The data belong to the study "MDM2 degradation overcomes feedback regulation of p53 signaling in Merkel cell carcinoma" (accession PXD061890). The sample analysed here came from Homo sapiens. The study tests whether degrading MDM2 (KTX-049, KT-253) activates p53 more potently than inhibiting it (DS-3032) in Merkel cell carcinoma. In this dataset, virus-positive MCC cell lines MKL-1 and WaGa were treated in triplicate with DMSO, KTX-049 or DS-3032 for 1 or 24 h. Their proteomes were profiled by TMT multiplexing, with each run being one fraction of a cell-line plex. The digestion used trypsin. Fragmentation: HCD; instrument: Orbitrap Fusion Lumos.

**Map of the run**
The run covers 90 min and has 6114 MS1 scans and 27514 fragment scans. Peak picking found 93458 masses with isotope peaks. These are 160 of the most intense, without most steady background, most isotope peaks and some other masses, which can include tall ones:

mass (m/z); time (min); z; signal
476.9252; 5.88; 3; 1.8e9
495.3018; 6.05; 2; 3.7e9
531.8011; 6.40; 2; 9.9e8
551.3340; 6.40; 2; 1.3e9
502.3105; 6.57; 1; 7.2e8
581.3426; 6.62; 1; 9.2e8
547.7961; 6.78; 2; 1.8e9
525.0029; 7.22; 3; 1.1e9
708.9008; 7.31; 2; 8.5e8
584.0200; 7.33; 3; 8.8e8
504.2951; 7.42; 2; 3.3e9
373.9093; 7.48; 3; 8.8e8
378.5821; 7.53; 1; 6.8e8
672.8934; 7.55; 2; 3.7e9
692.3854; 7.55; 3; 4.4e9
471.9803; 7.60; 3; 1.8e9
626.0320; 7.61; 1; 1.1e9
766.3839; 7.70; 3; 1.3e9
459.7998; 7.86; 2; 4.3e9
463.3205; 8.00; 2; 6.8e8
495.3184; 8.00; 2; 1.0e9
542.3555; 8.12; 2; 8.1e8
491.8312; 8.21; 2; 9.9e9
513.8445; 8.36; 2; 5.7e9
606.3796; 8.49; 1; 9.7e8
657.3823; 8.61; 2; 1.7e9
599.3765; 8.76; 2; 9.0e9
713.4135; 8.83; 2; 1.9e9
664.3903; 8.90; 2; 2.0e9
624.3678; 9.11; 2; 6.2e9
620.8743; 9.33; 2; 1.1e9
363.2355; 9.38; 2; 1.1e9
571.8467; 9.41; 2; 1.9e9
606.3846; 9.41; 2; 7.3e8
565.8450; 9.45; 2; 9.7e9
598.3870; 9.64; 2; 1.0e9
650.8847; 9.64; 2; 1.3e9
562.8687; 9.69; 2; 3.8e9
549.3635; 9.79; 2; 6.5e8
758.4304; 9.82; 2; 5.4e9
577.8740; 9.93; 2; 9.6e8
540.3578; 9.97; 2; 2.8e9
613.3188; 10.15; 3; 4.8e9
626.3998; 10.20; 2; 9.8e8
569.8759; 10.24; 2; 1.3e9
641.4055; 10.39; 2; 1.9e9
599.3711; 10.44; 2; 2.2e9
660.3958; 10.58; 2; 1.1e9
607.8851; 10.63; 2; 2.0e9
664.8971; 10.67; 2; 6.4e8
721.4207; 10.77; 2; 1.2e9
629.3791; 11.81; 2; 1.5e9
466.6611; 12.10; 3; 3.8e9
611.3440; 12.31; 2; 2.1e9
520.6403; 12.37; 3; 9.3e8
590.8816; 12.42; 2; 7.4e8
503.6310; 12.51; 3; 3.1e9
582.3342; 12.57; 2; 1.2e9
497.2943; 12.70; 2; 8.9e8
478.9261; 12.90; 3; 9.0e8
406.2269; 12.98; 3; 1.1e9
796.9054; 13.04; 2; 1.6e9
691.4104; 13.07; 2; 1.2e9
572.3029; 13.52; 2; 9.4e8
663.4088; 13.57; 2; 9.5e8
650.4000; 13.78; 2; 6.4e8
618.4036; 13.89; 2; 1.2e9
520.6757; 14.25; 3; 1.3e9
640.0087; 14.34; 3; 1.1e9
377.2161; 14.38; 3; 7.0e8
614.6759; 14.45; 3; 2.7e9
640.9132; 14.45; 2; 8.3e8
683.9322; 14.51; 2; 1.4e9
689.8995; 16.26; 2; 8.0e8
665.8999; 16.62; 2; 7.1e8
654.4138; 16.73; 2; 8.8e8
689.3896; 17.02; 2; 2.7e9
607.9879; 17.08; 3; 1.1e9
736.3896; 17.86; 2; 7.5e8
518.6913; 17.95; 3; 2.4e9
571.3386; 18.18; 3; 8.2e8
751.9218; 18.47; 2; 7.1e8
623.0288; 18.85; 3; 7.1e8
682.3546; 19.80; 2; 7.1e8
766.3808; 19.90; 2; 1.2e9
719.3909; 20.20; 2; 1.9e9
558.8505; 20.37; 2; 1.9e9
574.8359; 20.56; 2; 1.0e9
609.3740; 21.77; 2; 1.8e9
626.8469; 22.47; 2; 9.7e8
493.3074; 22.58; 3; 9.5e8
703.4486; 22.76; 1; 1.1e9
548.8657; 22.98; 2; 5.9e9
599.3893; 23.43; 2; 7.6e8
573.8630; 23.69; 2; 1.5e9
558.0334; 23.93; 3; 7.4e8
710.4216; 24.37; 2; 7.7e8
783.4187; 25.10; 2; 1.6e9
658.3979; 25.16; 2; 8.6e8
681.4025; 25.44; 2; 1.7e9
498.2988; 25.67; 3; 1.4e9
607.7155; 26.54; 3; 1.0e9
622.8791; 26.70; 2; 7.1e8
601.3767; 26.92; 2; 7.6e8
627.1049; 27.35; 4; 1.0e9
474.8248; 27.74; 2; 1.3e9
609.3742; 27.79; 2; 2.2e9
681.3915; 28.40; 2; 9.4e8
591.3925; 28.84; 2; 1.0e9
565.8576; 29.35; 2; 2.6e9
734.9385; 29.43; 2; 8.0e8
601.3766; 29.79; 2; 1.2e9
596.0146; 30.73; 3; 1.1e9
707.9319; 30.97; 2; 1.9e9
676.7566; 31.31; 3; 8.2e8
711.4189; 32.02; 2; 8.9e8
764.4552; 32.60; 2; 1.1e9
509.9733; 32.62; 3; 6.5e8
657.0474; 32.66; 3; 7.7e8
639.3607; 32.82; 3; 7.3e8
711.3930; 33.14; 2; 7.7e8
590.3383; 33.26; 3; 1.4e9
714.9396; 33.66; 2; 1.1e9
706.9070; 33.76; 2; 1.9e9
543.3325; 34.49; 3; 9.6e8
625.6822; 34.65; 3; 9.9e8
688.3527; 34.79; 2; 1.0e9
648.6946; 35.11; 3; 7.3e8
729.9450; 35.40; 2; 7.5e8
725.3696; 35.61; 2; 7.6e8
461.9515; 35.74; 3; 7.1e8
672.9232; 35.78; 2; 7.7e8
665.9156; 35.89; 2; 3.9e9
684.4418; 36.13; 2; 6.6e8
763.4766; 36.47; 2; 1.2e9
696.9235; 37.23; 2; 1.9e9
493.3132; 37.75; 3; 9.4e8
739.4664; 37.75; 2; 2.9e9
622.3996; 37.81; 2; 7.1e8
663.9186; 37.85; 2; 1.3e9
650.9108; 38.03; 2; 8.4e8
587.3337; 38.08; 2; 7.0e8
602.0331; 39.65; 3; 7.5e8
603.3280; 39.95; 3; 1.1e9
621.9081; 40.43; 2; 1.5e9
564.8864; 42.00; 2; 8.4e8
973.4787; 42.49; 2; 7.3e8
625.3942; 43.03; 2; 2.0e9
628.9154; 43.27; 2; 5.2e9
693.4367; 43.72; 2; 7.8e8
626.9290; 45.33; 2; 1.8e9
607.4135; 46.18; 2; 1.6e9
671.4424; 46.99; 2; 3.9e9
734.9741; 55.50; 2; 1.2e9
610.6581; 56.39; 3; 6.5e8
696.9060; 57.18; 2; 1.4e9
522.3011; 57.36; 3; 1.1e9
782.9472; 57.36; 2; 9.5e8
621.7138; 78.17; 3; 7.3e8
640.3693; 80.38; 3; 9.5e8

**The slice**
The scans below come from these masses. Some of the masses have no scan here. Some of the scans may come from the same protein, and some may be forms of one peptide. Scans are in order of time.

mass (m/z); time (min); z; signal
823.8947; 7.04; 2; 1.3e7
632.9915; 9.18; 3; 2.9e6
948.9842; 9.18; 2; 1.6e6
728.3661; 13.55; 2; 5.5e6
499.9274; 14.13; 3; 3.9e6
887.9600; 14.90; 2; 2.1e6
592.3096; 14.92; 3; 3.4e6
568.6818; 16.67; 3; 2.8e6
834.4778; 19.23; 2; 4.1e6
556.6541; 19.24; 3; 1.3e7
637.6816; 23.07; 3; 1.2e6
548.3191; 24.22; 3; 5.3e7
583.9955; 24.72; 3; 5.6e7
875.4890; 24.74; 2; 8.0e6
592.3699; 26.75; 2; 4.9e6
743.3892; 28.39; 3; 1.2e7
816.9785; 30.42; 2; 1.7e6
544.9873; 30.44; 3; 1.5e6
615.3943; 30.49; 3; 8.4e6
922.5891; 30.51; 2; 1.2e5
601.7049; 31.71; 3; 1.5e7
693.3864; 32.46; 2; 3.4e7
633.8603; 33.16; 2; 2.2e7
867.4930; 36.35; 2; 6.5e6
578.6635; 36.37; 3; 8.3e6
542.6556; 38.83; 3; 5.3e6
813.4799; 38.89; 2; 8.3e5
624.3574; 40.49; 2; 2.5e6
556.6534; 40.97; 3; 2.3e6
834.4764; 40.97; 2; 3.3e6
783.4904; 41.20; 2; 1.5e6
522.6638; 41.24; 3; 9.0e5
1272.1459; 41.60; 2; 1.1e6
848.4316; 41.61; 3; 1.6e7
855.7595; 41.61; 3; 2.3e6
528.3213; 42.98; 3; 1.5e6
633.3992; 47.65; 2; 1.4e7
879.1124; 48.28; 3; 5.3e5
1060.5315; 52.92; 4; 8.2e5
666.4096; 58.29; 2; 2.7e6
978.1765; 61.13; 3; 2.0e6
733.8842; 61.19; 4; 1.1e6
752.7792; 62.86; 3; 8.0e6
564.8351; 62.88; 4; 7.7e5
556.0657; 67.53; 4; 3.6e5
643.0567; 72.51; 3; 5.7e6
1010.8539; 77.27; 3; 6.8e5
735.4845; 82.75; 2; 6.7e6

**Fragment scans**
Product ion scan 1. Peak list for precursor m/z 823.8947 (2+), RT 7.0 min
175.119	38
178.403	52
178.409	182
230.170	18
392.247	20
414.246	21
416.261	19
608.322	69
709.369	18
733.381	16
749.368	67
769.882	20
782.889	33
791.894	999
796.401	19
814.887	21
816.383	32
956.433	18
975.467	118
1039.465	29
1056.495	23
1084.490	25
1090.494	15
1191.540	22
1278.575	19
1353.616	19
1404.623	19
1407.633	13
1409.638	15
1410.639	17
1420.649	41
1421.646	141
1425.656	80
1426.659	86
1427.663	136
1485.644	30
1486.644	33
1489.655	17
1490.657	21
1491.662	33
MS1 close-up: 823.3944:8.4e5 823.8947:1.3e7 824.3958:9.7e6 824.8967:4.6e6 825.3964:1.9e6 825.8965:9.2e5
Putative peptide: (+304.21)-STDTSC(+57.02)QM(+15.99)AGLR
Probability: 90%
What each peak is:
mz,ion
175.119,y(1)+
416.261,y(4)+
1039.465,y(9)+
392.247,b(1)+
608.322,b(3)+
709.369,b(4)+
796.401,b(5)+
956.433,b(6)+
1084.490,b(7)+
975.467,y(9)-CH4SO+
1090.494,y(10)-CH4SO+
1191.540,y(11)-CH4SO+
1056.495,a(7)+
791.894,precursor-CH4SO++
814.887,precursor-H2O++

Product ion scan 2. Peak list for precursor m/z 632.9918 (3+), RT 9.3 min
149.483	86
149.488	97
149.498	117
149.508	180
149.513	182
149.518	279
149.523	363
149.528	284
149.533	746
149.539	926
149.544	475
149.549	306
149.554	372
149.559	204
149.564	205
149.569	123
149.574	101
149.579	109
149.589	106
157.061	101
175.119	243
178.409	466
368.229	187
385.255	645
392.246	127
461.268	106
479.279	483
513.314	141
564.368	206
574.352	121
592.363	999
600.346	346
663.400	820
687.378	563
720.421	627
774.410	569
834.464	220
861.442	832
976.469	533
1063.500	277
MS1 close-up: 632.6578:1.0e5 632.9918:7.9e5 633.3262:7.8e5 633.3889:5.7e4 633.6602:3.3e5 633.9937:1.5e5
Putative peptide: (+304.21)-SSLAGNSDSSSSQPLR
Probability: 99%
What each peak is:
mz,ion
175.119,y(1)+
385.255,y(3)+
513.314,y(4)+
600.346,y(5)+
687.378,y(6)+
774.410,y(7)+
861.442,y(8)+
976.469,y(9)+
1063.500,y(10)+
392.246,b(1)+
479.279,b(2)+
592.363,b(3)+
663.400,b(4)+
720.421,b(5)+
834.464,b(6)+
368.229,y(3)-NH3+
461.268,b(2)-H2O+
574.352,b(3)-H2O+
564.368,a(3)+

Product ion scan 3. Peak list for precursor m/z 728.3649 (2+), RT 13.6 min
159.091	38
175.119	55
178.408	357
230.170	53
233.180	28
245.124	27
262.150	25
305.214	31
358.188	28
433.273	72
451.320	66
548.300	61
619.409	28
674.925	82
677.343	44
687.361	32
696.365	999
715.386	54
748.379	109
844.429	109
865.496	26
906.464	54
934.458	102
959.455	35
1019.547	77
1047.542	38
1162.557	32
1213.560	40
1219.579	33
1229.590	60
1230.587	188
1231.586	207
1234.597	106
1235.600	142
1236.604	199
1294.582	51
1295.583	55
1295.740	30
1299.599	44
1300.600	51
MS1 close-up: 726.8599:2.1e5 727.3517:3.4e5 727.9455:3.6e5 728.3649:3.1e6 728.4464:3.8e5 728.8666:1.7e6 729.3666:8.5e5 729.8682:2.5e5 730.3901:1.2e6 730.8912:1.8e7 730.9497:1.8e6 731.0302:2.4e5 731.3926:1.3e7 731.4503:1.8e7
Putative peptide: (+304.21)-QDEAWIM(+15.99)SR
Probability: 90%
What each peak is:
mz,ion
175.119,y(1)+
262.150,y(2)+
433.273,b(1)+
548.300,b(2)+
677.343,b(3)+
748.379,b(4)+
934.458,b(5)+
1047.542,b(6)+
245.124,y(2)-NH3+
715.386,y(6)-CH4SO+
844.429,y(7)-CH4SO+
959.455,y(8)-CH4SO+
906.464,a(5)+
1019.547,a(6)+
696.365,precursor-CH4SO++
159.091,immonium W
305.214,intact tag

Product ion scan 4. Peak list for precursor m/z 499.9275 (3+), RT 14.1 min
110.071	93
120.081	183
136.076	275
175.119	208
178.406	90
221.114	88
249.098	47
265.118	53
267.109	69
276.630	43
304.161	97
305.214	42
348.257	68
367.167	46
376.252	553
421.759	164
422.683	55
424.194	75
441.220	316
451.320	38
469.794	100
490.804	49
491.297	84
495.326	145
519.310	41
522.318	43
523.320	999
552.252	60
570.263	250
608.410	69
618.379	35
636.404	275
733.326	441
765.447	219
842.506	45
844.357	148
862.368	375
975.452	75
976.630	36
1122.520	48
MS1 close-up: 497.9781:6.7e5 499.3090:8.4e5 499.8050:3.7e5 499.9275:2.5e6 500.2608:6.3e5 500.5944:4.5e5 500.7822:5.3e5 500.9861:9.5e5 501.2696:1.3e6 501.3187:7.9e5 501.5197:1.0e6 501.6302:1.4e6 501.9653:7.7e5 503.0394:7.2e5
Putative peptide: (+304.21)-AFIEYEHER
Probability: 99%
What each peak is:
mz,ion
175.119,y(1)+
304.161,y(2)+
441.220,y(3)+
221.114,y(3)++
570.263,y(4)+
733.326,y(5)+
367.167,y(5)++
862.368,y(6)+
975.452,y(7)+
1122.520,y(8)+
376.252,b(1)+
523.320,b(2)+
636.404,b(3)+
765.447,b(4)+
424.194,y(3)-NH3+
552.252,y(4)-H2O+
276.630,y(4)-H2O++
844.357,y(6)-H2O+
422.683,y(6)-H2O++
348.257,a(1)+
495.326,a(2)+
608.410,a(3)+
249.098,internal-EH-H2O
267.109,internal-EH
110.071,immonium H
120.081,immonium F
136.076,immonium Y
305.214,intact tag

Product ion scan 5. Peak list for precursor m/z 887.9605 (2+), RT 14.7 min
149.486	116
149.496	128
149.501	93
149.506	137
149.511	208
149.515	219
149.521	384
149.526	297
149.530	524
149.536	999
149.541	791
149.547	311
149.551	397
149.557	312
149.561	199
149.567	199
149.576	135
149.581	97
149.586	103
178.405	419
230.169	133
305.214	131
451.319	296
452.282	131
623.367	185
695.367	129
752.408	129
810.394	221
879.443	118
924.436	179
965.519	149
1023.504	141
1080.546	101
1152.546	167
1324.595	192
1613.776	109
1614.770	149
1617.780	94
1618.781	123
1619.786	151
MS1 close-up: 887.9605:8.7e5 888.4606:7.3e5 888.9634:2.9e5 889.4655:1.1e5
Putative peptide: (+304.21)-FQDDNVEGDK(+304.21)
Probability: 99%
What each peak is:
mz,ion
451.319,y(1)+
623.367,y(3)+
752.408,y(4)+
965.519,y(6)+
1080.546,y(7)+
452.282,b(1)+
695.367,b(3)+
810.394,b(4)+
924.436,b(5)+
1023.504,b(6)+
1152.546,b(7)+
1324.595,b(9)+
879.443,precursor-NH3++
305.214,intact tag

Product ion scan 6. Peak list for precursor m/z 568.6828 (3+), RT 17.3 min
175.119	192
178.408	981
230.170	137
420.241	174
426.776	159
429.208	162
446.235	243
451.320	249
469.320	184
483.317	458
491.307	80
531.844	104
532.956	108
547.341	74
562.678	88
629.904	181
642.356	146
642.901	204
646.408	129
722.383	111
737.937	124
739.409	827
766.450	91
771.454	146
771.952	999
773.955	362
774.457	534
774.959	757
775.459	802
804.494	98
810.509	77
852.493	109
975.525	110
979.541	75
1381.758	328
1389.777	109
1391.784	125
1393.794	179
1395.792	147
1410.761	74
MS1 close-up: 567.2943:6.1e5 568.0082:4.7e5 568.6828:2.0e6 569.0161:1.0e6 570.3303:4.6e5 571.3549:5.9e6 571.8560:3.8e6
Putative peptide: (+304.21)-DK(+304.21)LPPVPSSR
Probability: 99%
What each peak is:
mz,ion
175.119,y(1)+
446.235,y(4)+
642.356,y(6)+
739.409,y(7)+
852.493,y(8)+
642.901,y(9)++
420.241,b(1)+
426.776,b(2)++
483.317,b(3)++
531.844,b(4)++
629.904,b(6)++
429.208,y(4)-NH3+
722.383,y(7)-NH3+
562.678,precursor-H2O+++

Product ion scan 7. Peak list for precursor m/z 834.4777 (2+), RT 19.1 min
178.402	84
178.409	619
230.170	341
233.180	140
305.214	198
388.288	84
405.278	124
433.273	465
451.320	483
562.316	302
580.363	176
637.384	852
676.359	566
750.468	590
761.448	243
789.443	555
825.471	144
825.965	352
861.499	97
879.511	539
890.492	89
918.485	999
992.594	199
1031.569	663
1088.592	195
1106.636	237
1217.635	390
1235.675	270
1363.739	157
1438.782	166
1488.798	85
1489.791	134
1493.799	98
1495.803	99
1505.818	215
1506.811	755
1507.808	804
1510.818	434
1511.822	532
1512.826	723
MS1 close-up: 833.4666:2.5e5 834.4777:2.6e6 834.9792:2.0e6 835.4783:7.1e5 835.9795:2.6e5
Putative peptide: (+304.21)-QENIELGEK(+304.21)
Probability: 99%
What each peak is:
mz,ion
451.320,y(1)+
580.363,y(2)+
637.384,y(3)+
750.468,y(4)+
879.511,y(5)+
992.594,y(6)+
1106.636,y(7)+
1235.675,y(8)+
433.273,b(1)+
562.316,b(2)+
676.359,b(3)+
789.443,b(4)+
918.485,b(5)+
1031.569,b(6)+
1088.592,b(7)+
1217.635,b(8)+
861.499,y(5)-H2O+
405.278,a(1)+
761.448,a(4)+
890.492,a(5)+
825.471,precursor-H2O++
825.965,precursor-NH3++
305.214,intact tag

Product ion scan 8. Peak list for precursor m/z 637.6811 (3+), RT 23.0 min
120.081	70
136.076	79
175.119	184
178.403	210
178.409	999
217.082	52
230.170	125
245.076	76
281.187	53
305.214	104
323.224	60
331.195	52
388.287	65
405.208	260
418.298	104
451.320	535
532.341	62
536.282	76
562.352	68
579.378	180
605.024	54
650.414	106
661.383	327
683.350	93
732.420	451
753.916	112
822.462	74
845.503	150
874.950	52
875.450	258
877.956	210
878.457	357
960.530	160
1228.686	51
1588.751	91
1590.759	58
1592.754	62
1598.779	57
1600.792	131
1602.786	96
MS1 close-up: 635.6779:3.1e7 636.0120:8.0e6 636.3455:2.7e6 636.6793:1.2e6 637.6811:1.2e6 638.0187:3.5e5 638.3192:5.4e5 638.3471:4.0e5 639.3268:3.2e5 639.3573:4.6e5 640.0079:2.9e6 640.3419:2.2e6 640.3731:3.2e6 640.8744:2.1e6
Putative peptide: (+304.21)-C(+57.02)AFYLK(+304.21)DTER
Probability: 90%
What each peak is:
mz,ion
175.119,y(1)+
405.208,y(3)+
1228.686,y(7)+
536.282,b(2)+
683.350,b(3)+
753.916,b(7)++
120.081,immonium F
136.076,immonium Y
305.214,intact tag

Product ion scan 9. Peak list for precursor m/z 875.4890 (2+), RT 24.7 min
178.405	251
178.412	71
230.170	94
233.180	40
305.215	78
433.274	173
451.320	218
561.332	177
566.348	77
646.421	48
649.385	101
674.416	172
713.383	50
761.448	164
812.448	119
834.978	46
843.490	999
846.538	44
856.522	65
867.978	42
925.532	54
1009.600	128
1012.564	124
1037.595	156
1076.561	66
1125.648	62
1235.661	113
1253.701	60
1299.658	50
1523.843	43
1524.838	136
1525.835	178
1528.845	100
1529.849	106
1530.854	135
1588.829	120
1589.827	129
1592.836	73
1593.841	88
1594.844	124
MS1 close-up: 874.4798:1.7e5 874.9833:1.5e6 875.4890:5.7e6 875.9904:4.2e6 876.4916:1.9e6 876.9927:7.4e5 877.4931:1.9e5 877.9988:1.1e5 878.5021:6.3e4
Putative peptide: (+304.21)-QQLSLYM(+15.99)DK(+304.21)
Probability: 99%
What each peak is:
mz,ion
451.320,y(1)+
566.348,y(2)+
713.383,y(3)+
1076.561,y(6)+
433.274,b(1)+
561.332,b(2)+
674.416,b(3)+
761.448,b(4)+
1037.595,b(6)+
1299.658,b(8)+
649.385,y(3)-CH4SO+
812.448,y(4)-CH4SO+
925.532,y(5)-CH4SO+
1012.564,y(6)-CH4SO+
1125.648,y(7)-CH4SO+
1253.701,y(8)-CH4SO+
856.522,b(5)-H2O+
1235.661,b(8)-CH4SO+
646.421,a(3)+
1009.600,a(6)+
843.490,precursor-CH4SO++
305.215,intact tag

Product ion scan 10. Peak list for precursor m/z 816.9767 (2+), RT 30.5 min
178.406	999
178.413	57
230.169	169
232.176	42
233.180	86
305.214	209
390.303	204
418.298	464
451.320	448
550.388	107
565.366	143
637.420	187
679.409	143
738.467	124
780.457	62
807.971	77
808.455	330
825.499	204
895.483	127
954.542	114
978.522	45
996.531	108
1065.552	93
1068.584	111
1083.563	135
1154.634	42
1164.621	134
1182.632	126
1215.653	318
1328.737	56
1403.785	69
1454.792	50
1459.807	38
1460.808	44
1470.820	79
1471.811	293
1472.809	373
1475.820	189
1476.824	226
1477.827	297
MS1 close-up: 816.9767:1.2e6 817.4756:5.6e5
Putative peptide: (+304.21)-IFNESTSVK(+304.21)
Probability: 99%
What each peak is:
mz,ion
451.320,y(1)+
550.388,y(2)+
637.420,y(3)+
738.467,y(4)+
825.499,y(5)+
954.542,y(6)+
1068.584,y(7)+
1215.653,y(8)+
418.298,b(1)+
565.366,b(2)+
679.409,b(3)+
808.455,b(4)+
895.483,b(5)+
996.531,b(6)+
1083.563,b(7)+
1182.632,b(8)+
978.522,b(6)-H2O+
1065.552,b(7)-H2O+
1164.621,b(8)-H2O+
390.303,a(1)+
780.457,a(4)+
1154.634,a(8)+
807.971,precursor-H2O++
305.214,intact tag

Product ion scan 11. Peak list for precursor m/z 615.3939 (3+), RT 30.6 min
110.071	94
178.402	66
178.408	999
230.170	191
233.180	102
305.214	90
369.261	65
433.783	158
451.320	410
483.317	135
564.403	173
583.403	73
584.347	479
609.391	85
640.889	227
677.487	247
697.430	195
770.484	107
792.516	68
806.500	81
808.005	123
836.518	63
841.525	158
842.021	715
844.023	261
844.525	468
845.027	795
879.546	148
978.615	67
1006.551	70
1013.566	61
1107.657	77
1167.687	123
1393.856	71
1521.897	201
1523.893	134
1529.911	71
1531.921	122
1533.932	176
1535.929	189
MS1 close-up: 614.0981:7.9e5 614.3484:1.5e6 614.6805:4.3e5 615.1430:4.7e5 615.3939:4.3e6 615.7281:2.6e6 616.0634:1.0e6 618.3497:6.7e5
Putative peptide: (+304.21)-K(+304.21)EVSDLIK(+304.21)
Probability: 99%
What each peak is:
mz,ion
451.320,y(1)+
564.403,y(2)+
677.487,y(3)+
792.516,y(4)+
879.546,y(5)+
978.615,y(6)+
1107.657,y(7)+
369.261,b(1)++
433.783,b(2)++
483.317,b(3)++
1167.687,b(5)+
584.347,b(5)++
640.889,b(6)++
1393.856,b(7)+
697.430,b(7)++
609.391,precursor-H2O+++
305.214,intact tag

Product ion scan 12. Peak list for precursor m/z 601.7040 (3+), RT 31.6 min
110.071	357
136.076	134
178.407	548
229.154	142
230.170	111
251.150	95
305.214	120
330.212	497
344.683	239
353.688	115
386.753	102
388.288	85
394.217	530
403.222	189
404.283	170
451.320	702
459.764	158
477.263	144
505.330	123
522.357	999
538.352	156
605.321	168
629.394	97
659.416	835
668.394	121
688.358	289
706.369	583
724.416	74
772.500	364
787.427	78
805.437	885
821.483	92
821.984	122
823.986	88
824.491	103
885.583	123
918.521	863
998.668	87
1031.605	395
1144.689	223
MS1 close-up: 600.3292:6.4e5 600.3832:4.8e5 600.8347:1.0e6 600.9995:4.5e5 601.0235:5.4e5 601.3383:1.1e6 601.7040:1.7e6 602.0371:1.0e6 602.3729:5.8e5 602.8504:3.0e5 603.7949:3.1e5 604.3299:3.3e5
Putative peptide: (+304.21)-GDQTVLILHAK(+304.21)
Probability: 99%
What each peak is:
mz,ion
451.320,y(1)+
522.357,y(2)+
659.416,y(3)+
330.212,y(3)++
772.500,y(4)+
386.753,y(4)++
885.583,y(5)+
998.668,y(6)+
477.263,b(2)+
605.321,b(3)+
706.369,b(4)+
805.437,b(5)+
918.521,b(6)+
1031.605,b(7)+
1144.689,b(8)+
505.330,y(2)-NH3+
688.358,b(4)-H2O+
787.427,b(5)-H2O+
251.150,internal-LH
110.071,immonium H
305.214,intact tag

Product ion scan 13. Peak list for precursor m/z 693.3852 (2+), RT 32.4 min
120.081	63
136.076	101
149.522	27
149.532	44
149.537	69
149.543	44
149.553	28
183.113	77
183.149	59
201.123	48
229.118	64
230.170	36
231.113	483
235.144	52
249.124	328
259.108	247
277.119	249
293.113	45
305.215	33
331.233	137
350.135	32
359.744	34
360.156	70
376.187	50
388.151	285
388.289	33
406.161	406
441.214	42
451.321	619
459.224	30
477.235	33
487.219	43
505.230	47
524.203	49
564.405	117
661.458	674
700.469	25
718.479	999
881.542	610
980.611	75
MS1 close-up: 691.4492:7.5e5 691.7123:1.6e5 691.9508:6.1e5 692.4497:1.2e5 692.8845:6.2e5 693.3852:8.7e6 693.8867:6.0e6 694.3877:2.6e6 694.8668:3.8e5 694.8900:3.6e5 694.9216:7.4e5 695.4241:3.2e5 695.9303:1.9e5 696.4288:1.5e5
Putative peptide: EFEVYGPIK(+304.21)
Probability: 99%
What each peak is:
mz,ion
451.321,y(1)+
564.405,y(2)+
661.458,y(3)+
718.479,y(4)+
359.744,y(4)++
881.542,y(5)+
980.611,y(6)+
277.119,b(2)+
406.161,b(3)+
505.230,b(4)+
700.469,y(4)-H2O+
259.108,b(2)-H2O+
388.151,b(3)-H2O+
487.219,b(4)-H2O+
249.124,a(2)+
477.235,a(4)+
201.123,internal-EV-CO
229.118,internal-EV
376.187,internal-FEV
120.081,immonium F
136.076,immonium Y
305.215,intact tag

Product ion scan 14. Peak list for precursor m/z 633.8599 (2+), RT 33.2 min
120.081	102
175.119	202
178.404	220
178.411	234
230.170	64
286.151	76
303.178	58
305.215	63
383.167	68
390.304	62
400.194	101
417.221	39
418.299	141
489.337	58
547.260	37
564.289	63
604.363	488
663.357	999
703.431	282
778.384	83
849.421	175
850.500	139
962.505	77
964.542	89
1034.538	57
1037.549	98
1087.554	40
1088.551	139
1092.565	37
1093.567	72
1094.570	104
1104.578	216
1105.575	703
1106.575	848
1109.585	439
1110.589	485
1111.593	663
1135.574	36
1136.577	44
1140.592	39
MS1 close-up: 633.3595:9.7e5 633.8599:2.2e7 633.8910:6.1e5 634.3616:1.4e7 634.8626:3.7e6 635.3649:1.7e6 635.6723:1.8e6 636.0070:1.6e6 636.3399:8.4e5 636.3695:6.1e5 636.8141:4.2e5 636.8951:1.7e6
Putative peptide: (+304.21)-LADVFNQR
Probability: 99%
What each peak is:
mz,ion
175.119,y(1)+
303.178,y(2)+
417.221,y(3)+
564.289,y(4)+
663.357,y(5)+
778.384,y(6)+
849.421,y(7)+
418.299,b(1)+
489.337,b(2)+
604.363,b(3)+
703.431,b(4)+
850.500,b(5)+
964.542,b(6)+
286.151,y(2)-NH3+
400.194,y(3)-NH3+
547.260,y(4)-NH3+
390.304,a(1)+
120.081,immonium F
305.215,intact tag

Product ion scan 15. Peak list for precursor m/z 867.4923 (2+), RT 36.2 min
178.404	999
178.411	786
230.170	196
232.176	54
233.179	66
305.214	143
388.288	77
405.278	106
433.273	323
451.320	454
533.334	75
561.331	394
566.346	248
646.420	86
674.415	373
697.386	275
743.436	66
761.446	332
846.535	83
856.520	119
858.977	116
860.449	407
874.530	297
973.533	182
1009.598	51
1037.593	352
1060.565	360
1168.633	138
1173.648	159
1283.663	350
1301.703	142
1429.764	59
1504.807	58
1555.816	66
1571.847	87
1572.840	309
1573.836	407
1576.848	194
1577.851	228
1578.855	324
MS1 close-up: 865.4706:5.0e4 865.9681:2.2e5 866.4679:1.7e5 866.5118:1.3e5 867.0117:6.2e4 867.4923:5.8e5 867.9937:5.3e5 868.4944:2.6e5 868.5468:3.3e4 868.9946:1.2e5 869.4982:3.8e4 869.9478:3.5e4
Against scan 9, this peptide measures about 15.99 Da lighter. The peaks in common include scan 9's b(1)+, b(2)+, b(3)+, b(4)+, b(6)+, y(1)+ and y(2)+. Shifted by that mass: scan 9's b(8)+ to 1283.663, y(3)+ to 697.386, y(6)+ to 1060.565.
Putative peptide: (+304.21)-QQLSLYMDK(+304.21)
Probability: 99%
What each peak is:
mz,ion
451.320,y(1)+
566.346,y(2)+
697.386,y(3)+
860.449,y(4)+
973.533,y(5)+
1060.565,y(6)+
1173.648,y(7)+
1301.703,y(8)+
433.273,b(1)+
561.331,b(2)+
674.415,b(3)+
761.446,b(4)+
874.530,b(5)+
1037.593,b(6)+
1168.633,b(7)+
1283.663,b(8)+
743.436,b(4)-H2O+
856.520,b(5)-H2O+
405.278,a(1)+
533.334,a(2)+
646.420,a(3)+
846.535,a(5)+
1009.598,a(6)+
858.977,precursor-NH3++
305.214,intact tag

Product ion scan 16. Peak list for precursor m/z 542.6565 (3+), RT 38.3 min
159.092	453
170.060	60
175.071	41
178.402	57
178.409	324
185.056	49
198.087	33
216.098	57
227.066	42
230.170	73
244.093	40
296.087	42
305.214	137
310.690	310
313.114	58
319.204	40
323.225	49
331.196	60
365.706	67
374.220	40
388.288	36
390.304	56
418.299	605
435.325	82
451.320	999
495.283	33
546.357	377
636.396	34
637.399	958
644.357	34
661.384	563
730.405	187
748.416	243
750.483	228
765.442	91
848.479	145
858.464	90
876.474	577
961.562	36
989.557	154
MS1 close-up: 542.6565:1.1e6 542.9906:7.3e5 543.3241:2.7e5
Putative peptide: (+304.21)-LQDSQLWK(+304.21)
Probability: 99%
What each peak is:
mz,ion
451.320,y(1)+
637.399,y(2)+
319.204,y(2)++
750.483,y(3)+
418.299,b(1)+
546.357,b(2)+
661.384,b(3)+
748.416,b(4)+
876.474,b(5)+
989.557,b(6)+
310.690,y(2)-NH3++
644.357,b(3)-NH3+
730.405,b(4)-H2O+
858.464,b(5)-H2O+
390.304,a(1)+
848.479,a(5)+
961.562,a(6)+
198.087,internal-SQ-H2O
216.098,internal-SQ
244.093,internal-QD
159.092,immonium W
305.214,intact tag

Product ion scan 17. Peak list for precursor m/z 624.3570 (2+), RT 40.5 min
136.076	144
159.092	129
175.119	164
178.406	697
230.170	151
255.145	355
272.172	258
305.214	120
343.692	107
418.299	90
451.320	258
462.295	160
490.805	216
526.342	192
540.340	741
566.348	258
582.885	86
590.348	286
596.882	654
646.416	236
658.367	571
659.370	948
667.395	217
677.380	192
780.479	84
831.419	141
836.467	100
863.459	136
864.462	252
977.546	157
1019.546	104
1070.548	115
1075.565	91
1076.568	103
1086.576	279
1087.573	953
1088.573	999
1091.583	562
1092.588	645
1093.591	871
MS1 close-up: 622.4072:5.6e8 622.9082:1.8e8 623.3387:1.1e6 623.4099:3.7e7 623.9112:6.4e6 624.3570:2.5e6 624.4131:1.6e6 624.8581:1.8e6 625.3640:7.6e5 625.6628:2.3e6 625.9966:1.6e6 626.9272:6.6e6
Putative peptide: (+304.21)-LGDSWLPR
Probability: 99%
What each peak is:
mz,ion
175.119,y(1)+
272.172,y(2)+
658.367,y(5)+
418.299,b(1)+
590.348,b(3)+
677.380,b(4)+
863.459,b(5)+
255.145,y(2)-NH3+
659.370,b(4)-H2O+
159.092,immonium W
305.214,intact tag

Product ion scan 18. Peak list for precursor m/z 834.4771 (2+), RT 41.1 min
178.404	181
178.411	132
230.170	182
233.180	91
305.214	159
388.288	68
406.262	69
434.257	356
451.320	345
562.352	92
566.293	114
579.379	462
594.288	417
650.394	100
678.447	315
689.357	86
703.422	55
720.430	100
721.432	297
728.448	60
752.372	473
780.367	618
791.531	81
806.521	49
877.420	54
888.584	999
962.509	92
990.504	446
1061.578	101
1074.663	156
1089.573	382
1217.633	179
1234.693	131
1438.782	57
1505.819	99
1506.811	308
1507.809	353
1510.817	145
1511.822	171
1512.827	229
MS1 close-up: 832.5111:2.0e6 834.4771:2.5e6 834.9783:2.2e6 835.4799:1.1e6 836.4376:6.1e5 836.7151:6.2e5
Putative peptide: (+304.21)-EC(+57.02)WPLVQK(+304.21)
Probability: 99%
What each peak is:
mz,ion
451.320,y(1)+
579.379,y(2)+
678.447,y(3)+
791.531,y(4)+
888.584,y(5)+
1074.663,y(6)+
1234.693,y(7)+
434.257,b(1)+
594.288,b(2)+
780.367,b(3)+
877.420,b(4)+
990.504,b(5)+
1089.573,b(6)+
1217.633,b(7)+
562.352,y(2)-NH3+
406.262,a(1)+
566.293,a(2)+
752.372,a(3)+
962.509,a(5)+
1061.578,a(6)+
305.214,intact tag

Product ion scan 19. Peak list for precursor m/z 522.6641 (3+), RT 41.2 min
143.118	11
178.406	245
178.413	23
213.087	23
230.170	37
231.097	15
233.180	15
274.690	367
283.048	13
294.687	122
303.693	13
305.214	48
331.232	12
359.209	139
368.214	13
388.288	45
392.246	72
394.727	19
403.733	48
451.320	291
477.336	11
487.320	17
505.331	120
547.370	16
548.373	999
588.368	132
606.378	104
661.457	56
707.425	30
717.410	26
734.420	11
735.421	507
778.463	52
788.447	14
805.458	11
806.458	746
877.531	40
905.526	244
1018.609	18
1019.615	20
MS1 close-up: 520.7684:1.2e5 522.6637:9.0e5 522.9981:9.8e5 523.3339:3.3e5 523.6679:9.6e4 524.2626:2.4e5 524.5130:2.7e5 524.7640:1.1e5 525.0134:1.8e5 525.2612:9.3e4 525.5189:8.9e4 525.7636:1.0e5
Putative peptide: (+304.21)-SLTEAVLPK(+304.21)
Probability: 99%
What each peak is:
mz,ion
451.320,y(1)+
548.373,y(2)+
274.690,y(2)++
661.457,y(3)+
331.232,y(3)++
392.246,b(1)+
505.331,b(2)+
606.378,b(3)+
735.421,b(4)+
806.458,b(5)+
905.526,b(6)+
1018.609,b(7)+
487.320,b(2)-H2O+
588.368,b(3)-H2O+
717.410,b(4)-H2O+
788.447,b(5)-H2O+
477.336,a(2)+
707.425,a(4)+
778.463,a(5)+
877.531,a(6)+
213.087,internal-TE-H2O
231.097,internal-TE
305.214,intact tag
1019.615,b(7)+ M+1

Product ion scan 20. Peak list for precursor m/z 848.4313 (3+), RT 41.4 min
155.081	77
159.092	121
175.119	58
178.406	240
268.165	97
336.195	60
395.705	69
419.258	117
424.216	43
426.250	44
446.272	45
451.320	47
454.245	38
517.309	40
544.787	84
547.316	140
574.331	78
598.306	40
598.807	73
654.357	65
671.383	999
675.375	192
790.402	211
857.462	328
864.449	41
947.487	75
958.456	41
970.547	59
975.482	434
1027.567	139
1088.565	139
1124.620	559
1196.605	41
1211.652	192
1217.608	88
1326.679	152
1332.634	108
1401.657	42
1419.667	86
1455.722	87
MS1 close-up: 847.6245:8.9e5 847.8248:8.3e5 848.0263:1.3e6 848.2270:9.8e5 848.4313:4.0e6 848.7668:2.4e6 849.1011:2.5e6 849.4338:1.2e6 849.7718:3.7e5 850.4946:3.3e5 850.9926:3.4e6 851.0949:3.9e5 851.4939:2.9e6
Putative peptide: (+304.21)-NQQDGQLEDSPGLWPGAGTIR
Probability: 99%
What each peak is:
mz,ion
175.119,y(1)+
446.272,y(4)+
517.309,y(5)+
574.331,y(6)+
671.383,y(7)+
336.195,y(7)++
857.462,y(8)+
970.547,y(9)+
1027.567,y(10)+
1124.620,y(11)+
1211.652,y(12)+
1326.679,y(13)+
1455.722,y(14)+
419.258,b(1)+
547.316,b(2)+
675.375,b(3)+
790.402,b(4)+
975.482,b(6)+
1088.565,b(7)+
1217.608,b(8)+
1332.634,b(9)+
1419.667,b(10)+
654.357,y(7)-NH3+
958.456,b(6)-NH3+
1401.657,b(10)-H2O+
947.487,a(6)+
155.081,internal-PG
268.165,internal-PGL
454.245,internal-PGLW
159.092,immonium W

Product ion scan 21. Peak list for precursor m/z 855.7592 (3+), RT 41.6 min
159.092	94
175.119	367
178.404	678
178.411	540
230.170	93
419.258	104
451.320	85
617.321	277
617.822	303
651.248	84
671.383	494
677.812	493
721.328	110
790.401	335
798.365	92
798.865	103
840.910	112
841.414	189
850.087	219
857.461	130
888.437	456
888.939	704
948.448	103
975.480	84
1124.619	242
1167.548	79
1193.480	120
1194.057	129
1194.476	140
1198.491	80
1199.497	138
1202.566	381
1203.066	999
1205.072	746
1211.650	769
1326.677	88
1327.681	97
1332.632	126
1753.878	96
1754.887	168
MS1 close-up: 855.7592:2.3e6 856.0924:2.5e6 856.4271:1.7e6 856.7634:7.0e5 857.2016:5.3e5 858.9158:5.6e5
Putative peptide: (+304.21)-NQQDGQLEDSPGLWPGAGTIR with a sodium ion in place of a proton (+21.982 Da); the site is not settled
Probability: 40%
What each peak is:
mz,ion
175.119,y(1)+
671.383,y(7)+
857.461,y(8)+
1124.619,y(11)+
1211.650,y(12)+
1326.677,y(13)+
888.437,y(17)++
419.258,b(1)+
790.401,b(4)+
975.480,b(6)+
850.087,precursor-NH3+++
159.092,immonium W
888.939,y(17)++ M+1
1327.681,y(13)+ M+1

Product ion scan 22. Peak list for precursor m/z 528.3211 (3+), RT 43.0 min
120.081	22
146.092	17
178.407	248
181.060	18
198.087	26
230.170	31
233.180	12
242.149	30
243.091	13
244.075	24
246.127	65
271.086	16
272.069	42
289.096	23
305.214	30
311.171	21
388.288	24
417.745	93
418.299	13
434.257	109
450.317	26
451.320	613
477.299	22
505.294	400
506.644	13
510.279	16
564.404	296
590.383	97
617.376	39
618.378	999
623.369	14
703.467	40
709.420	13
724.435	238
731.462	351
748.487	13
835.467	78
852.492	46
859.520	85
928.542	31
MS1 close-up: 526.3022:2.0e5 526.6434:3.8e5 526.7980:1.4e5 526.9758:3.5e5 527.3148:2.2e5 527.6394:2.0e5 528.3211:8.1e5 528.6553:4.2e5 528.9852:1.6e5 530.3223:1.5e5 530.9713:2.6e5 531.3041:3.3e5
Putative peptide: (+304.21)-EALIQC(+57.02)LK(+304.21)
Probability: 99%
What each peak is:
mz,ion
451.320,y(1)+
564.404,y(2)+
724.435,y(3)+
852.492,y(4)+
434.257,b(1)+
505.294,b(2)+
618.378,b(3)+
731.462,b(4)+
859.520,b(5)+
835.467,y(4)-NH3+
477.299,a(2)+
590.383,a(3)+
703.467,a(4)+
242.149,internal-IQ
289.096,internal-QC(+57.02)
305.214,intact tag

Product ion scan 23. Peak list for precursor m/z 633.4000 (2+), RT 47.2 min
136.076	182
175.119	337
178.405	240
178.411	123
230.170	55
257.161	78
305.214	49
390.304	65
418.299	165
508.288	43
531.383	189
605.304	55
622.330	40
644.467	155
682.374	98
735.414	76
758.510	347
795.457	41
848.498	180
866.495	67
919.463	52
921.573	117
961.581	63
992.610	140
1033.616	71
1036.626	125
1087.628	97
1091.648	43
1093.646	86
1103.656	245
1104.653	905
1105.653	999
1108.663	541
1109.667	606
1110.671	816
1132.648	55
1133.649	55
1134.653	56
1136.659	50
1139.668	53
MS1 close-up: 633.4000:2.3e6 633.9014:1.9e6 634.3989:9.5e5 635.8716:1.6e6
Putative peptide: (+304.21)-LLLNYAVR
Probability: 99%
What each peak is:
mz,ion
175.119,y(1)+
508.288,y(4)+
622.330,y(5)+
735.414,y(6)+
848.498,y(7)+
418.299,b(1)+
531.383,b(2)+
644.467,b(3)+
758.510,b(4)+
921.573,b(5)+
992.610,b(6)+
257.161,y(2)-NH3+
605.304,y(5)-NH3+
390.304,a(1)+
136.076,immonium Y
305.214,intact tag

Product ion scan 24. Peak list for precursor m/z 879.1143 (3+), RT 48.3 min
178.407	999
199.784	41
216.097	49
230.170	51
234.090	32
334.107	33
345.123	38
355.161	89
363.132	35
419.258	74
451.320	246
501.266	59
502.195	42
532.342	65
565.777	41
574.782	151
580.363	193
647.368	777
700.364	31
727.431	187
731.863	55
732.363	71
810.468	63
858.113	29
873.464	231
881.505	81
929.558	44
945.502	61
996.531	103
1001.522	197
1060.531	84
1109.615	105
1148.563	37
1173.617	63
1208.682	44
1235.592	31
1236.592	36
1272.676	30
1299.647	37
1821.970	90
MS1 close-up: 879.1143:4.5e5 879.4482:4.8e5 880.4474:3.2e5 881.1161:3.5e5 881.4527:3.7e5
Putative peptide: (+304.21)-NLDPEQM(+15.99)SQVLDAM(+15.99)FEK(+304.21)
Probability: 99%
What each peak is:
mz,ion
451.320,y(1)+
580.363,y(2)+
727.431,y(3)+
945.502,y(5)+
1060.531,y(6)+
1173.617,y(7)+
1272.676,y(8)+
419.258,b(1)+
532.342,b(2)+
647.368,b(3)+
873.464,b(5)+
1001.522,b(6)+
1148.563,b(7)+
1235.592,b(8)+
810.468,y(4)-CH4SO+
881.505,y(5)-CH4SO+
996.531,y(6)-CH4SO+
1109.615,y(7)-CH4SO+
1208.682,y(8)-CH4SO+
1299.647,b(9)-CH4SO+
216.097,internal-SQ
334.107,internal-DAM(+15.99)
345.123,internal-QM(+15.99)S-H2O
355.161,internal-PEQ
363.132,internal-QM(+15.99)S
502.195,internal-PEQM(+15.99)
1236.592,b(8)+ M+1

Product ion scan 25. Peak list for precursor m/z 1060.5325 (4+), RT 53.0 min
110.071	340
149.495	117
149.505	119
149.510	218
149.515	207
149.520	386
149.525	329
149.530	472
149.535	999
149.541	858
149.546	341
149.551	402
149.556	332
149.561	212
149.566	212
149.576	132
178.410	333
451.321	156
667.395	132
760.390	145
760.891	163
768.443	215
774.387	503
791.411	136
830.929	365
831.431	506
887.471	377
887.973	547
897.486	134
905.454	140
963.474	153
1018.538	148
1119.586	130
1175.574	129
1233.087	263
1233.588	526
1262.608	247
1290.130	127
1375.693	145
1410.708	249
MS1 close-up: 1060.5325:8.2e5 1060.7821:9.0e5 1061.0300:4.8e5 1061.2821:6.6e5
Putative peptide: (+304.21)-IEEDNLTYQHLLPESPEPSASHALSDYETSEK(+304.21) at M+1
Probability: 99%
What each peak is:
mz,ion
451.321,y(1)+
667.395,y(3)+
768.443,y(4)+
897.486,y(5)+
1175.574,y(7)+
1262.608,y(8)+
1375.693,y(9)+
963.474,y(15)++
1233.087,y(20)++
791.411,b(4)+
905.454,b(5)+
1018.538,b(6)+
1119.586,b(7)+
1410.708,b(9)+
774.387,b(10)++
830.929,b(11)++
887.471,b(12)++
110.071,immonium H
831.431,b(11)++ M+1
887.973,b(12)++ M+1
1233.588,y(20)++ M+1

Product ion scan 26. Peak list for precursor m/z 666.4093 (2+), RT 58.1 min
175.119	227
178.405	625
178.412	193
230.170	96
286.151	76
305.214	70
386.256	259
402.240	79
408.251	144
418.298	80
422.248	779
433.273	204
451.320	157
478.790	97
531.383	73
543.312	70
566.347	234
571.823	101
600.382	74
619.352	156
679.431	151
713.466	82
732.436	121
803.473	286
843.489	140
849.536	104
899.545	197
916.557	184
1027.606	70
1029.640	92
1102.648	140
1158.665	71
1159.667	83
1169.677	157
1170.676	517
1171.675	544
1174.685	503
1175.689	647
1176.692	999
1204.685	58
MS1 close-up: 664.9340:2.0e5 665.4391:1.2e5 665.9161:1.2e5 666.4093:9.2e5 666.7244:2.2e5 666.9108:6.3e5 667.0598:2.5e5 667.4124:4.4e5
Putative peptide: (+304.21)-QWIALLQR
Probability: 99%
What each peak is:
mz,ion
175.119,y(1)+
600.382,y(5)+
713.466,y(6)+
899.545,y(7)+
433.273,b(1)+
619.352,b(2)+
732.436,b(3)+
803.473,b(4)+
916.557,b(5)+
1029.640,b(6)+
286.151,y(2)-NH3+
305.214,intact tag

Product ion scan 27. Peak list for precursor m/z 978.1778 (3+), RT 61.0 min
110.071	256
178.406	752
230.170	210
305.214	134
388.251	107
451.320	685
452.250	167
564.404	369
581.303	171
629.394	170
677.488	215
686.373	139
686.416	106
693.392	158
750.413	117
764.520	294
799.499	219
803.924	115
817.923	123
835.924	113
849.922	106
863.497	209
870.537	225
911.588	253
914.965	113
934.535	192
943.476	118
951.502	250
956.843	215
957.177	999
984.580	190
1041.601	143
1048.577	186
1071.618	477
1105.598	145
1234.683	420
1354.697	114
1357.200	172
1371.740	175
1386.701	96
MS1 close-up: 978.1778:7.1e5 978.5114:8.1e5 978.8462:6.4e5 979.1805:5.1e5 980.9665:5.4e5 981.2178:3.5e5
Putative peptide: (+304.21)-M(+15.99)LQGLANGPQC(+57.02)AHYC(+57.02)FSLLK(+304.21)
Probability: 99%
What each peak is:
mz,ion
451.320,y(1)+
564.404,y(2)+
677.488,y(3)+
764.520,y(4)+
911.588,y(5)+
1071.618,y(6)+
1234.683,y(7)+
1371.740,y(8)+
686.373,y(8)++
452.250,b(1)+
693.392,b(3)+
750.413,b(4)+
863.497,b(5)+
934.535,b(6)+
1048.577,b(7)+
1105.598,b(8)+
849.922,b(13)++
629.394,b(3)-CH4SO+
686.416,b(4)-CH4SO+
799.499,b(5)-CH4SO+
870.537,b(6)-CH4SO+
984.580,b(7)-CH4SO+
1041.601,b(8)-CH4SO+
956.843,precursor-CH4SO+++
110.071,immonium H
305.214,intact tag

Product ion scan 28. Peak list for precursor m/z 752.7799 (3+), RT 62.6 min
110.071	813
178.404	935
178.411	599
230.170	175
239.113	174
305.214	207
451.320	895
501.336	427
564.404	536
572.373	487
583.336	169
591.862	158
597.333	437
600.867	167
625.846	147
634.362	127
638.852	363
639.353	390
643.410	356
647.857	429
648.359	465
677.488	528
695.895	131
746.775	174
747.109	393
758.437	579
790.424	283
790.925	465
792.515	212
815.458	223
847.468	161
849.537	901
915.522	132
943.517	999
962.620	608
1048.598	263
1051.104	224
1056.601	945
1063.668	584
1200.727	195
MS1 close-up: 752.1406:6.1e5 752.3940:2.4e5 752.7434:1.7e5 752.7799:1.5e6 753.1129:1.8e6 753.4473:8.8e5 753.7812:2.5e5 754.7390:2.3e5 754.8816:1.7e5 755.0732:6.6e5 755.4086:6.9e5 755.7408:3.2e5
Putative peptide: (+304.21)-PVAADGQLHTLGDLLK(+304.21)
Probability: 99%
What each peak is:
mz,ion
451.320,y(1)+
564.404,y(2)+
677.488,y(3)+
792.515,y(4)+
849.537,y(5)+
962.620,y(6)+
1063.668,y(7)+
1200.727,y(8)+
600.867,y(8)++
501.336,b(2)+
572.373,b(3)+
643.410,b(4)+
758.437,b(5)+
815.458,b(6)+
943.517,b(7)+
1056.601,b(8)+
597.333,b(9)++
647.857,b(10)++
790.424,b(13)++
591.862,y(8)-H2O++
638.852,b(10)-H2O++
915.522,a(7)+
746.775,precursor-H2O+++
747.109,precursor-NH3+++
239.113,internal-HT
110.071,immonium H
305.214,intact tag
639.353,b(10)-H2O++ M+1
648.359,b(10)++ M+1
790.925,b(13)++ M+1

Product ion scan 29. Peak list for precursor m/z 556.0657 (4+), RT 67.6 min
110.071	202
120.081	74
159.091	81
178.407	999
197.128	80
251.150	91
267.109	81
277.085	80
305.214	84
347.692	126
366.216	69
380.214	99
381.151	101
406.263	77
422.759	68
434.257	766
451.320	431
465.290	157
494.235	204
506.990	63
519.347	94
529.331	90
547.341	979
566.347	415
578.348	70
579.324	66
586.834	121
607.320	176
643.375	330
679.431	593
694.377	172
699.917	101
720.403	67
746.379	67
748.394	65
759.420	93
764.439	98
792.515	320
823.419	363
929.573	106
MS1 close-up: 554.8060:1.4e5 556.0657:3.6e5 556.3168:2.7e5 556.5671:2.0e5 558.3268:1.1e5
Putative peptide: (+304.21)-EIM(+15.99)EILNEHLLDK(+304.21)
Probability: 99%
What each peak is:
mz,ion
451.320,y(1)+
566.347,y(2)+
679.431,y(3)+
792.515,y(4)+
929.573,y(5)+
465.290,y(5)++
586.834,y(7)++
643.375,y(8)++
699.917,y(9)++
764.439,y(10)++
434.257,b(1)+
547.341,b(2)+
694.377,b(3)+
823.419,b(4)+
529.331,b(2)-H2O+
759.420,b(4)-CH4SO+
406.263,a(1)+
519.347,a(2)+
251.150,internal-HL
267.109,internal-EH
277.085,internal-M(+15.99)E
381.151,internal-NEH
494.235,internal-LNEH
110.071,immonium H
305.214,intact tag

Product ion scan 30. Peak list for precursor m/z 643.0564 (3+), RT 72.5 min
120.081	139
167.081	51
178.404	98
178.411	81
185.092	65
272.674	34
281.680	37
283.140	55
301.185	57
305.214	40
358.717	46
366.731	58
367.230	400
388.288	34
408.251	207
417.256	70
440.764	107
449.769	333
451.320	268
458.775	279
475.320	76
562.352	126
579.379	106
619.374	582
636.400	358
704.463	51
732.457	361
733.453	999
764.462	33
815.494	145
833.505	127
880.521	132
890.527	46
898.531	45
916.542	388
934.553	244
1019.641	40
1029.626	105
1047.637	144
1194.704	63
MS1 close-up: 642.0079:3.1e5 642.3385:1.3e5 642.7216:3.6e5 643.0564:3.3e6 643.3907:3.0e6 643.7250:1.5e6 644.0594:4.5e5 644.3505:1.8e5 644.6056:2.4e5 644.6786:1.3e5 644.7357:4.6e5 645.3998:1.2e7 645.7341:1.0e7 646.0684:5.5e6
Putative peptide: (+304.21)-GLSGLTTLFPGQK(+304.21)
Probability: 99%
What each peak is:
mz,ion
451.320,y(1)+
579.379,y(2)+
636.400,y(3)+
733.453,y(4)+
367.230,y(4)++
880.521,y(5)+
440.764,y(5)++
475.320,b(2)+
562.352,b(3)+
619.374,b(4)+
732.457,b(5)+
833.505,b(6)+
934.553,b(7)+
1047.637,b(8)+
1194.704,b(9)+
281.680,y(2)-NH3++
358.717,y(4)-NH3++
815.494,b(6)-H2O+
916.542,b(7)-H2O+
1029.626,b(8)-H2O+
704.463,a(5)+
1019.641,a(8)+
283.140,internal-PGQ
120.081,immonium F
305.214,intact tag

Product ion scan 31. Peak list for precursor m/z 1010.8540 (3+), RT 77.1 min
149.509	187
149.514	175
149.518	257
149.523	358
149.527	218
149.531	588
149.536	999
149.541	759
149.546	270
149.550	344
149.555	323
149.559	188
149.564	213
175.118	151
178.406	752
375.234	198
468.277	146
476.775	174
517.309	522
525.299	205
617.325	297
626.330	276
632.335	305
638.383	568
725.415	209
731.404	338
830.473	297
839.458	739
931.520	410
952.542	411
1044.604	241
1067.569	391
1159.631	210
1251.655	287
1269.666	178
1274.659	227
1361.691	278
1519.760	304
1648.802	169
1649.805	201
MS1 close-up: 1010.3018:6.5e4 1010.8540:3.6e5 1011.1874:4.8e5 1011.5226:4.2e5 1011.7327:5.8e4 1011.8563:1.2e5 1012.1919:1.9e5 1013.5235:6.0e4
Putative peptide: (+304.21)-YGISNIDTTIEGTSDDLTVVDAASLR
Probability: 99%
What each peak is:
mz,ion
175.118,y(1)+
375.234,y(3)+
517.309,y(5)+
632.335,y(6)+
731.404,y(7)+
830.473,y(8)+
931.520,y(9)+
1044.604,y(10)+
1159.631,y(11)+
1274.659,y(12)+
1361.691,y(13)+
1519.760,y(15)+
1648.802,y(16)+
468.277,b(1)+
525.299,b(2)+
638.383,b(3)+
725.415,b(4)+
839.458,b(5)+
952.542,b(6)+
1067.569,b(7)+
1269.666,b(9)+
1251.655,b(9)-H2O+
1649.805,y(16)+ M+1

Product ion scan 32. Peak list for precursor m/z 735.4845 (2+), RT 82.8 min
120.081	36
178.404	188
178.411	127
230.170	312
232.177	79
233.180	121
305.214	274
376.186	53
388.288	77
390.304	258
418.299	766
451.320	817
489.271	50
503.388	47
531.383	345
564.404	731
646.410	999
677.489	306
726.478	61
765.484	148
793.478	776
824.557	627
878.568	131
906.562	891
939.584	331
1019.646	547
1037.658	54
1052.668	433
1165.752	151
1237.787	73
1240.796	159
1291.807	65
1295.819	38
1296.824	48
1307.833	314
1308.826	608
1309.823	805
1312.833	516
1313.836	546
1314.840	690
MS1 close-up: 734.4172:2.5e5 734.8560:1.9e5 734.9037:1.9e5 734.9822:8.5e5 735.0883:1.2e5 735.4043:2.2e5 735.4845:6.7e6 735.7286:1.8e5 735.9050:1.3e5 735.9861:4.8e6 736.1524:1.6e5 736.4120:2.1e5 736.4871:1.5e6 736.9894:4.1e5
Putative peptide: (+304.21)-LLDFILK(+304.21)
Probability: 95%
Alternatives: (+304.21)-LLDFLIK(+304.21) (prob. 5%)
What each peak is under the best match:
mz,ion
451.320,y(1)+
564.404,y(2)+
677.489,y(3)+
824.557,y(4)+
939.584,y(5)+
1052.668,y(6)+
418.299,b(1)+
531.383,b(2)+
646.410,b(3)+
793.478,b(4)+
906.562,b(5)+
1019.646,b(6)+
390.304,a(1)+
503.388,a(2)+
765.484,a(4)+
878.568,a(5)+
726.478,precursor-H2O++
376.186,internal-LDF
489.271,internal-LDFI
120.081,immonium F
305.214,intact tag

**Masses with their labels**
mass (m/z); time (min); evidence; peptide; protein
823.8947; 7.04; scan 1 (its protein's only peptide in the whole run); (+304.21)-STDTSC(+57.02)QM(+15.99)AGLR; SPC25 (rests on one peptide)
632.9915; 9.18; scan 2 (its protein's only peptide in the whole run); (+304.21)-SSLAGNSDSSSSQPLR; UBQLN4 (rests on one peptide)
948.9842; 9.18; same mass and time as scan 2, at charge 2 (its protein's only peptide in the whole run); (+304.21)-SSLAGNSDSSSSQPLR; UBQLN4 (rests on one peptide)
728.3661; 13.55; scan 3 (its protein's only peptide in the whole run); (+304.21)-QDEAWIM(+15.99)SR; TNRC6C (rests on one peptide)
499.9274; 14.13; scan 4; (+304.21)-AFIEYEHER; SNRNP70
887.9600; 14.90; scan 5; (+304.21)-FQDDNVEGDK(+304.21); NUP205
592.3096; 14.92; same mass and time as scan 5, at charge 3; (+304.21)-FQDDNVEGDK(+304.21); NUP205
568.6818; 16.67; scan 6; (+304.21)-DK(+304.21)LPPVPSSR; CBL
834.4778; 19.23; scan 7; (+304.21)-QENIELGEK(+304.21); TXLNG
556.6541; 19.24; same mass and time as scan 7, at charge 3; (+304.21)-QENIELGEK(+304.21); TXLNG
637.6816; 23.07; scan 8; (+304.21)-C(+57.02)AFYLK(+304.21)DTER; RBPJ
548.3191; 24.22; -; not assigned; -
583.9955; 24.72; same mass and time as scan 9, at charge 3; (+304.21)-QQLSLYM(+15.99)DK(+304.21); TXLNG
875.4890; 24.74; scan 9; (+304.21)-QQLSLYM(+15.99)DK(+304.21); TXLNG
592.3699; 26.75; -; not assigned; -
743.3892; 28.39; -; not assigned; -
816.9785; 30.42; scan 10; (+304.21)-IFNESTSVK(+304.21); REXO1
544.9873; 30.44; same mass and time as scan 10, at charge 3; (+304.21)-IFNESTSVK(+304.21); REXO1
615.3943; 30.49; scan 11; (+304.21)-K(+304.21)EVSDLIK(+304.21); NUP205
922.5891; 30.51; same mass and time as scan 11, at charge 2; (+304.21)-K(+304.21)EVSDLIK(+304.21); NUP205
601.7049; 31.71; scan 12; (+304.21)-GDQTVLILHAK(+304.21); RBPJ
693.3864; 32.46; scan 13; EFEVYGPIK(+304.21); SNRNP70
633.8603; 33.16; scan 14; (+304.21)-LADVFNQR; CLP1
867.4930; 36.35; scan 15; (+304.21)-QQLSLYMDK(+304.21); TXLNG
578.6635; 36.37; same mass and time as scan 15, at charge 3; (+304.21)-QQLSLYMDK(+304.21); TXLNG
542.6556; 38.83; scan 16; (+304.21)-LQDSQLWK(+304.21); NUP205
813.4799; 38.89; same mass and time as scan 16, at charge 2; (+304.21)-LQDSQLWK(+304.21); NUP205
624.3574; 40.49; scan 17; (+304.21)-LGDSWLPR; CBL
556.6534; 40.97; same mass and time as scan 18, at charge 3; (+304.21)-EC(+57.02)WPLVQK(+304.21); KRR1
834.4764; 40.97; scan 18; (+304.21)-EC(+57.02)WPLVQK(+304.21); KRR1
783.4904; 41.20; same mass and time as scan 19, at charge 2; (+304.21)-SLTEAVLPK(+304.21); NIPSNAP1
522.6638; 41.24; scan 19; (+304.21)-SLTEAVLPK(+304.21); NIPSNAP1
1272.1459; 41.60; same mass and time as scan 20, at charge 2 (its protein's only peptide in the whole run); (+304.21)-NQQDGQLEDSPGLWPGAGTIR; GMPPA (rests on one peptide)
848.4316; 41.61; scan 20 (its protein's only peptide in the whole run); (+304.21)-NQQDGQLEDSPGLWPGAGTIR; GMPPA (rests on one peptide)
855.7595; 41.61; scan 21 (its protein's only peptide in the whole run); (+304.21)-NQQDGQLEDSPGLWPGAGTIR + a sodium ion in place of a proton (+21.982 Da) (site open) (only a guess); GMPPA, if the peptide is right (rests on one peptide)
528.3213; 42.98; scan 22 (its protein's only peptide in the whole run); (+304.21)-EALIQC(+57.02)LK(+304.21); CDK5RAP2 (rests on one peptide)
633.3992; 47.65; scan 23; (+304.21)-LLLNYAVR; CLP1
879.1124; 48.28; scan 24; (+304.21)-NLDPEQM(+15.99)SQVLDAM(+15.99)FEK(+304.21); PRKAR2B
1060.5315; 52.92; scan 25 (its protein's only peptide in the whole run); (+304.21)-IEEDNLTYQHLLPESPEPSASHALSDYETSEK(+304.21) at M+1; CDK5RAP2 (rests on one peptide)
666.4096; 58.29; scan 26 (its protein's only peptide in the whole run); (+304.21)-QWIALLQR; RNF130 (rests on one peptide)
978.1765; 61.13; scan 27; (+304.21)-M(+15.99)LQGLANGPQC(+57.02)AHYC(+57.02)FSLLK(+304.21); NUP205
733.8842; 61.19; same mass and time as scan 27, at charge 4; (+304.21)-M(+15.99)LQGLANGPQC(+57.02)AHYC(+57.02)FSLLK(+304.21); NUP205
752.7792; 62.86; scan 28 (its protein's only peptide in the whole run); (+304.21)-PVAADGQLHTLGDLLK(+304.21); ATG5 (rests on one peptide)
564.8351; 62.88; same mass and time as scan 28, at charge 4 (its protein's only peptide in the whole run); (+304.21)-PVAADGQLHTLGDLLK(+304.21); ATG5 (rests on one peptide)
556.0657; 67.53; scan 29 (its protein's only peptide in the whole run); (+304.21)-EIM(+15.99)EILNEHLLDK(+304.21); WASHC4 (rests on one peptide)
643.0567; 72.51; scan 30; (+304.21)-GLSGLTTLFPGQK(+304.21); REXO1
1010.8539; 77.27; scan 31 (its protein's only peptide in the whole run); (+304.21)-YGISNIDTTIEGTSDDLTVVDAASLR; MFF (rests on one peptide)
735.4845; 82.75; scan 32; (+304.21)-LLDFILK(+304.21); NUP205 (or a close relative)

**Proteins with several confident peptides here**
- Scans 4 and 13: 2 peptides of U1 small nuclear ribonucleoprotein 70 kDa (SNRNP70, P08621). These scans cover residues 122-130 and 147-155 of its 437 residues.
- Scans 5, 11, 16, 27 and 32: 5 peptides of Nuclear pore complex protein Nup205 (NUP205, Q92621). These scans cover residues 215-222, 314-321, 516-535, 1403-1409 and 1733-1742 of its 2012 residues. 1 of the peptides could also come from a close relative.
- Scans 6 and 17: 2 peptides of E3 ubiquitin-protein ligase CBL (CBL, P22681). These scans cover residues 576-593 of its 906 residues.
- Scans 7, 9 and 15: 2 peptides of Gamma-taxilin (TXLNG, Q9NUQ3). These scans cover residues 267-275 and 352-360 of its 528 residues.
- Scans 8 and 12: 2 peptides of Recombining binding protein suppressor of hairless (RBPJ, Q06330). These scans cover residues 44-54 and 286-295 of its 500 residues.
- Scans 10 and 30: 2 peptides of RNA exonuclease 1 homolog (REXO1, Q8N1G1). These scans cover residues 619-627 and 648-660 of its 1221 residues.
- Scans 14 and 23: 2 peptides of Polyribonucleotide 5'-hydroxyl-kinase Clp1 (CLP1, Q92989). These scans cover residues 133-140 and 207-214 of its 425 residues.
- Scans 22 and 25: 2 peptides of CDK5 regulatory subunit-associated protein 2 (CDK5RAP2, Q96SN8). These scans cover residues 234-241 and 1336-1367 of its 1893 residues.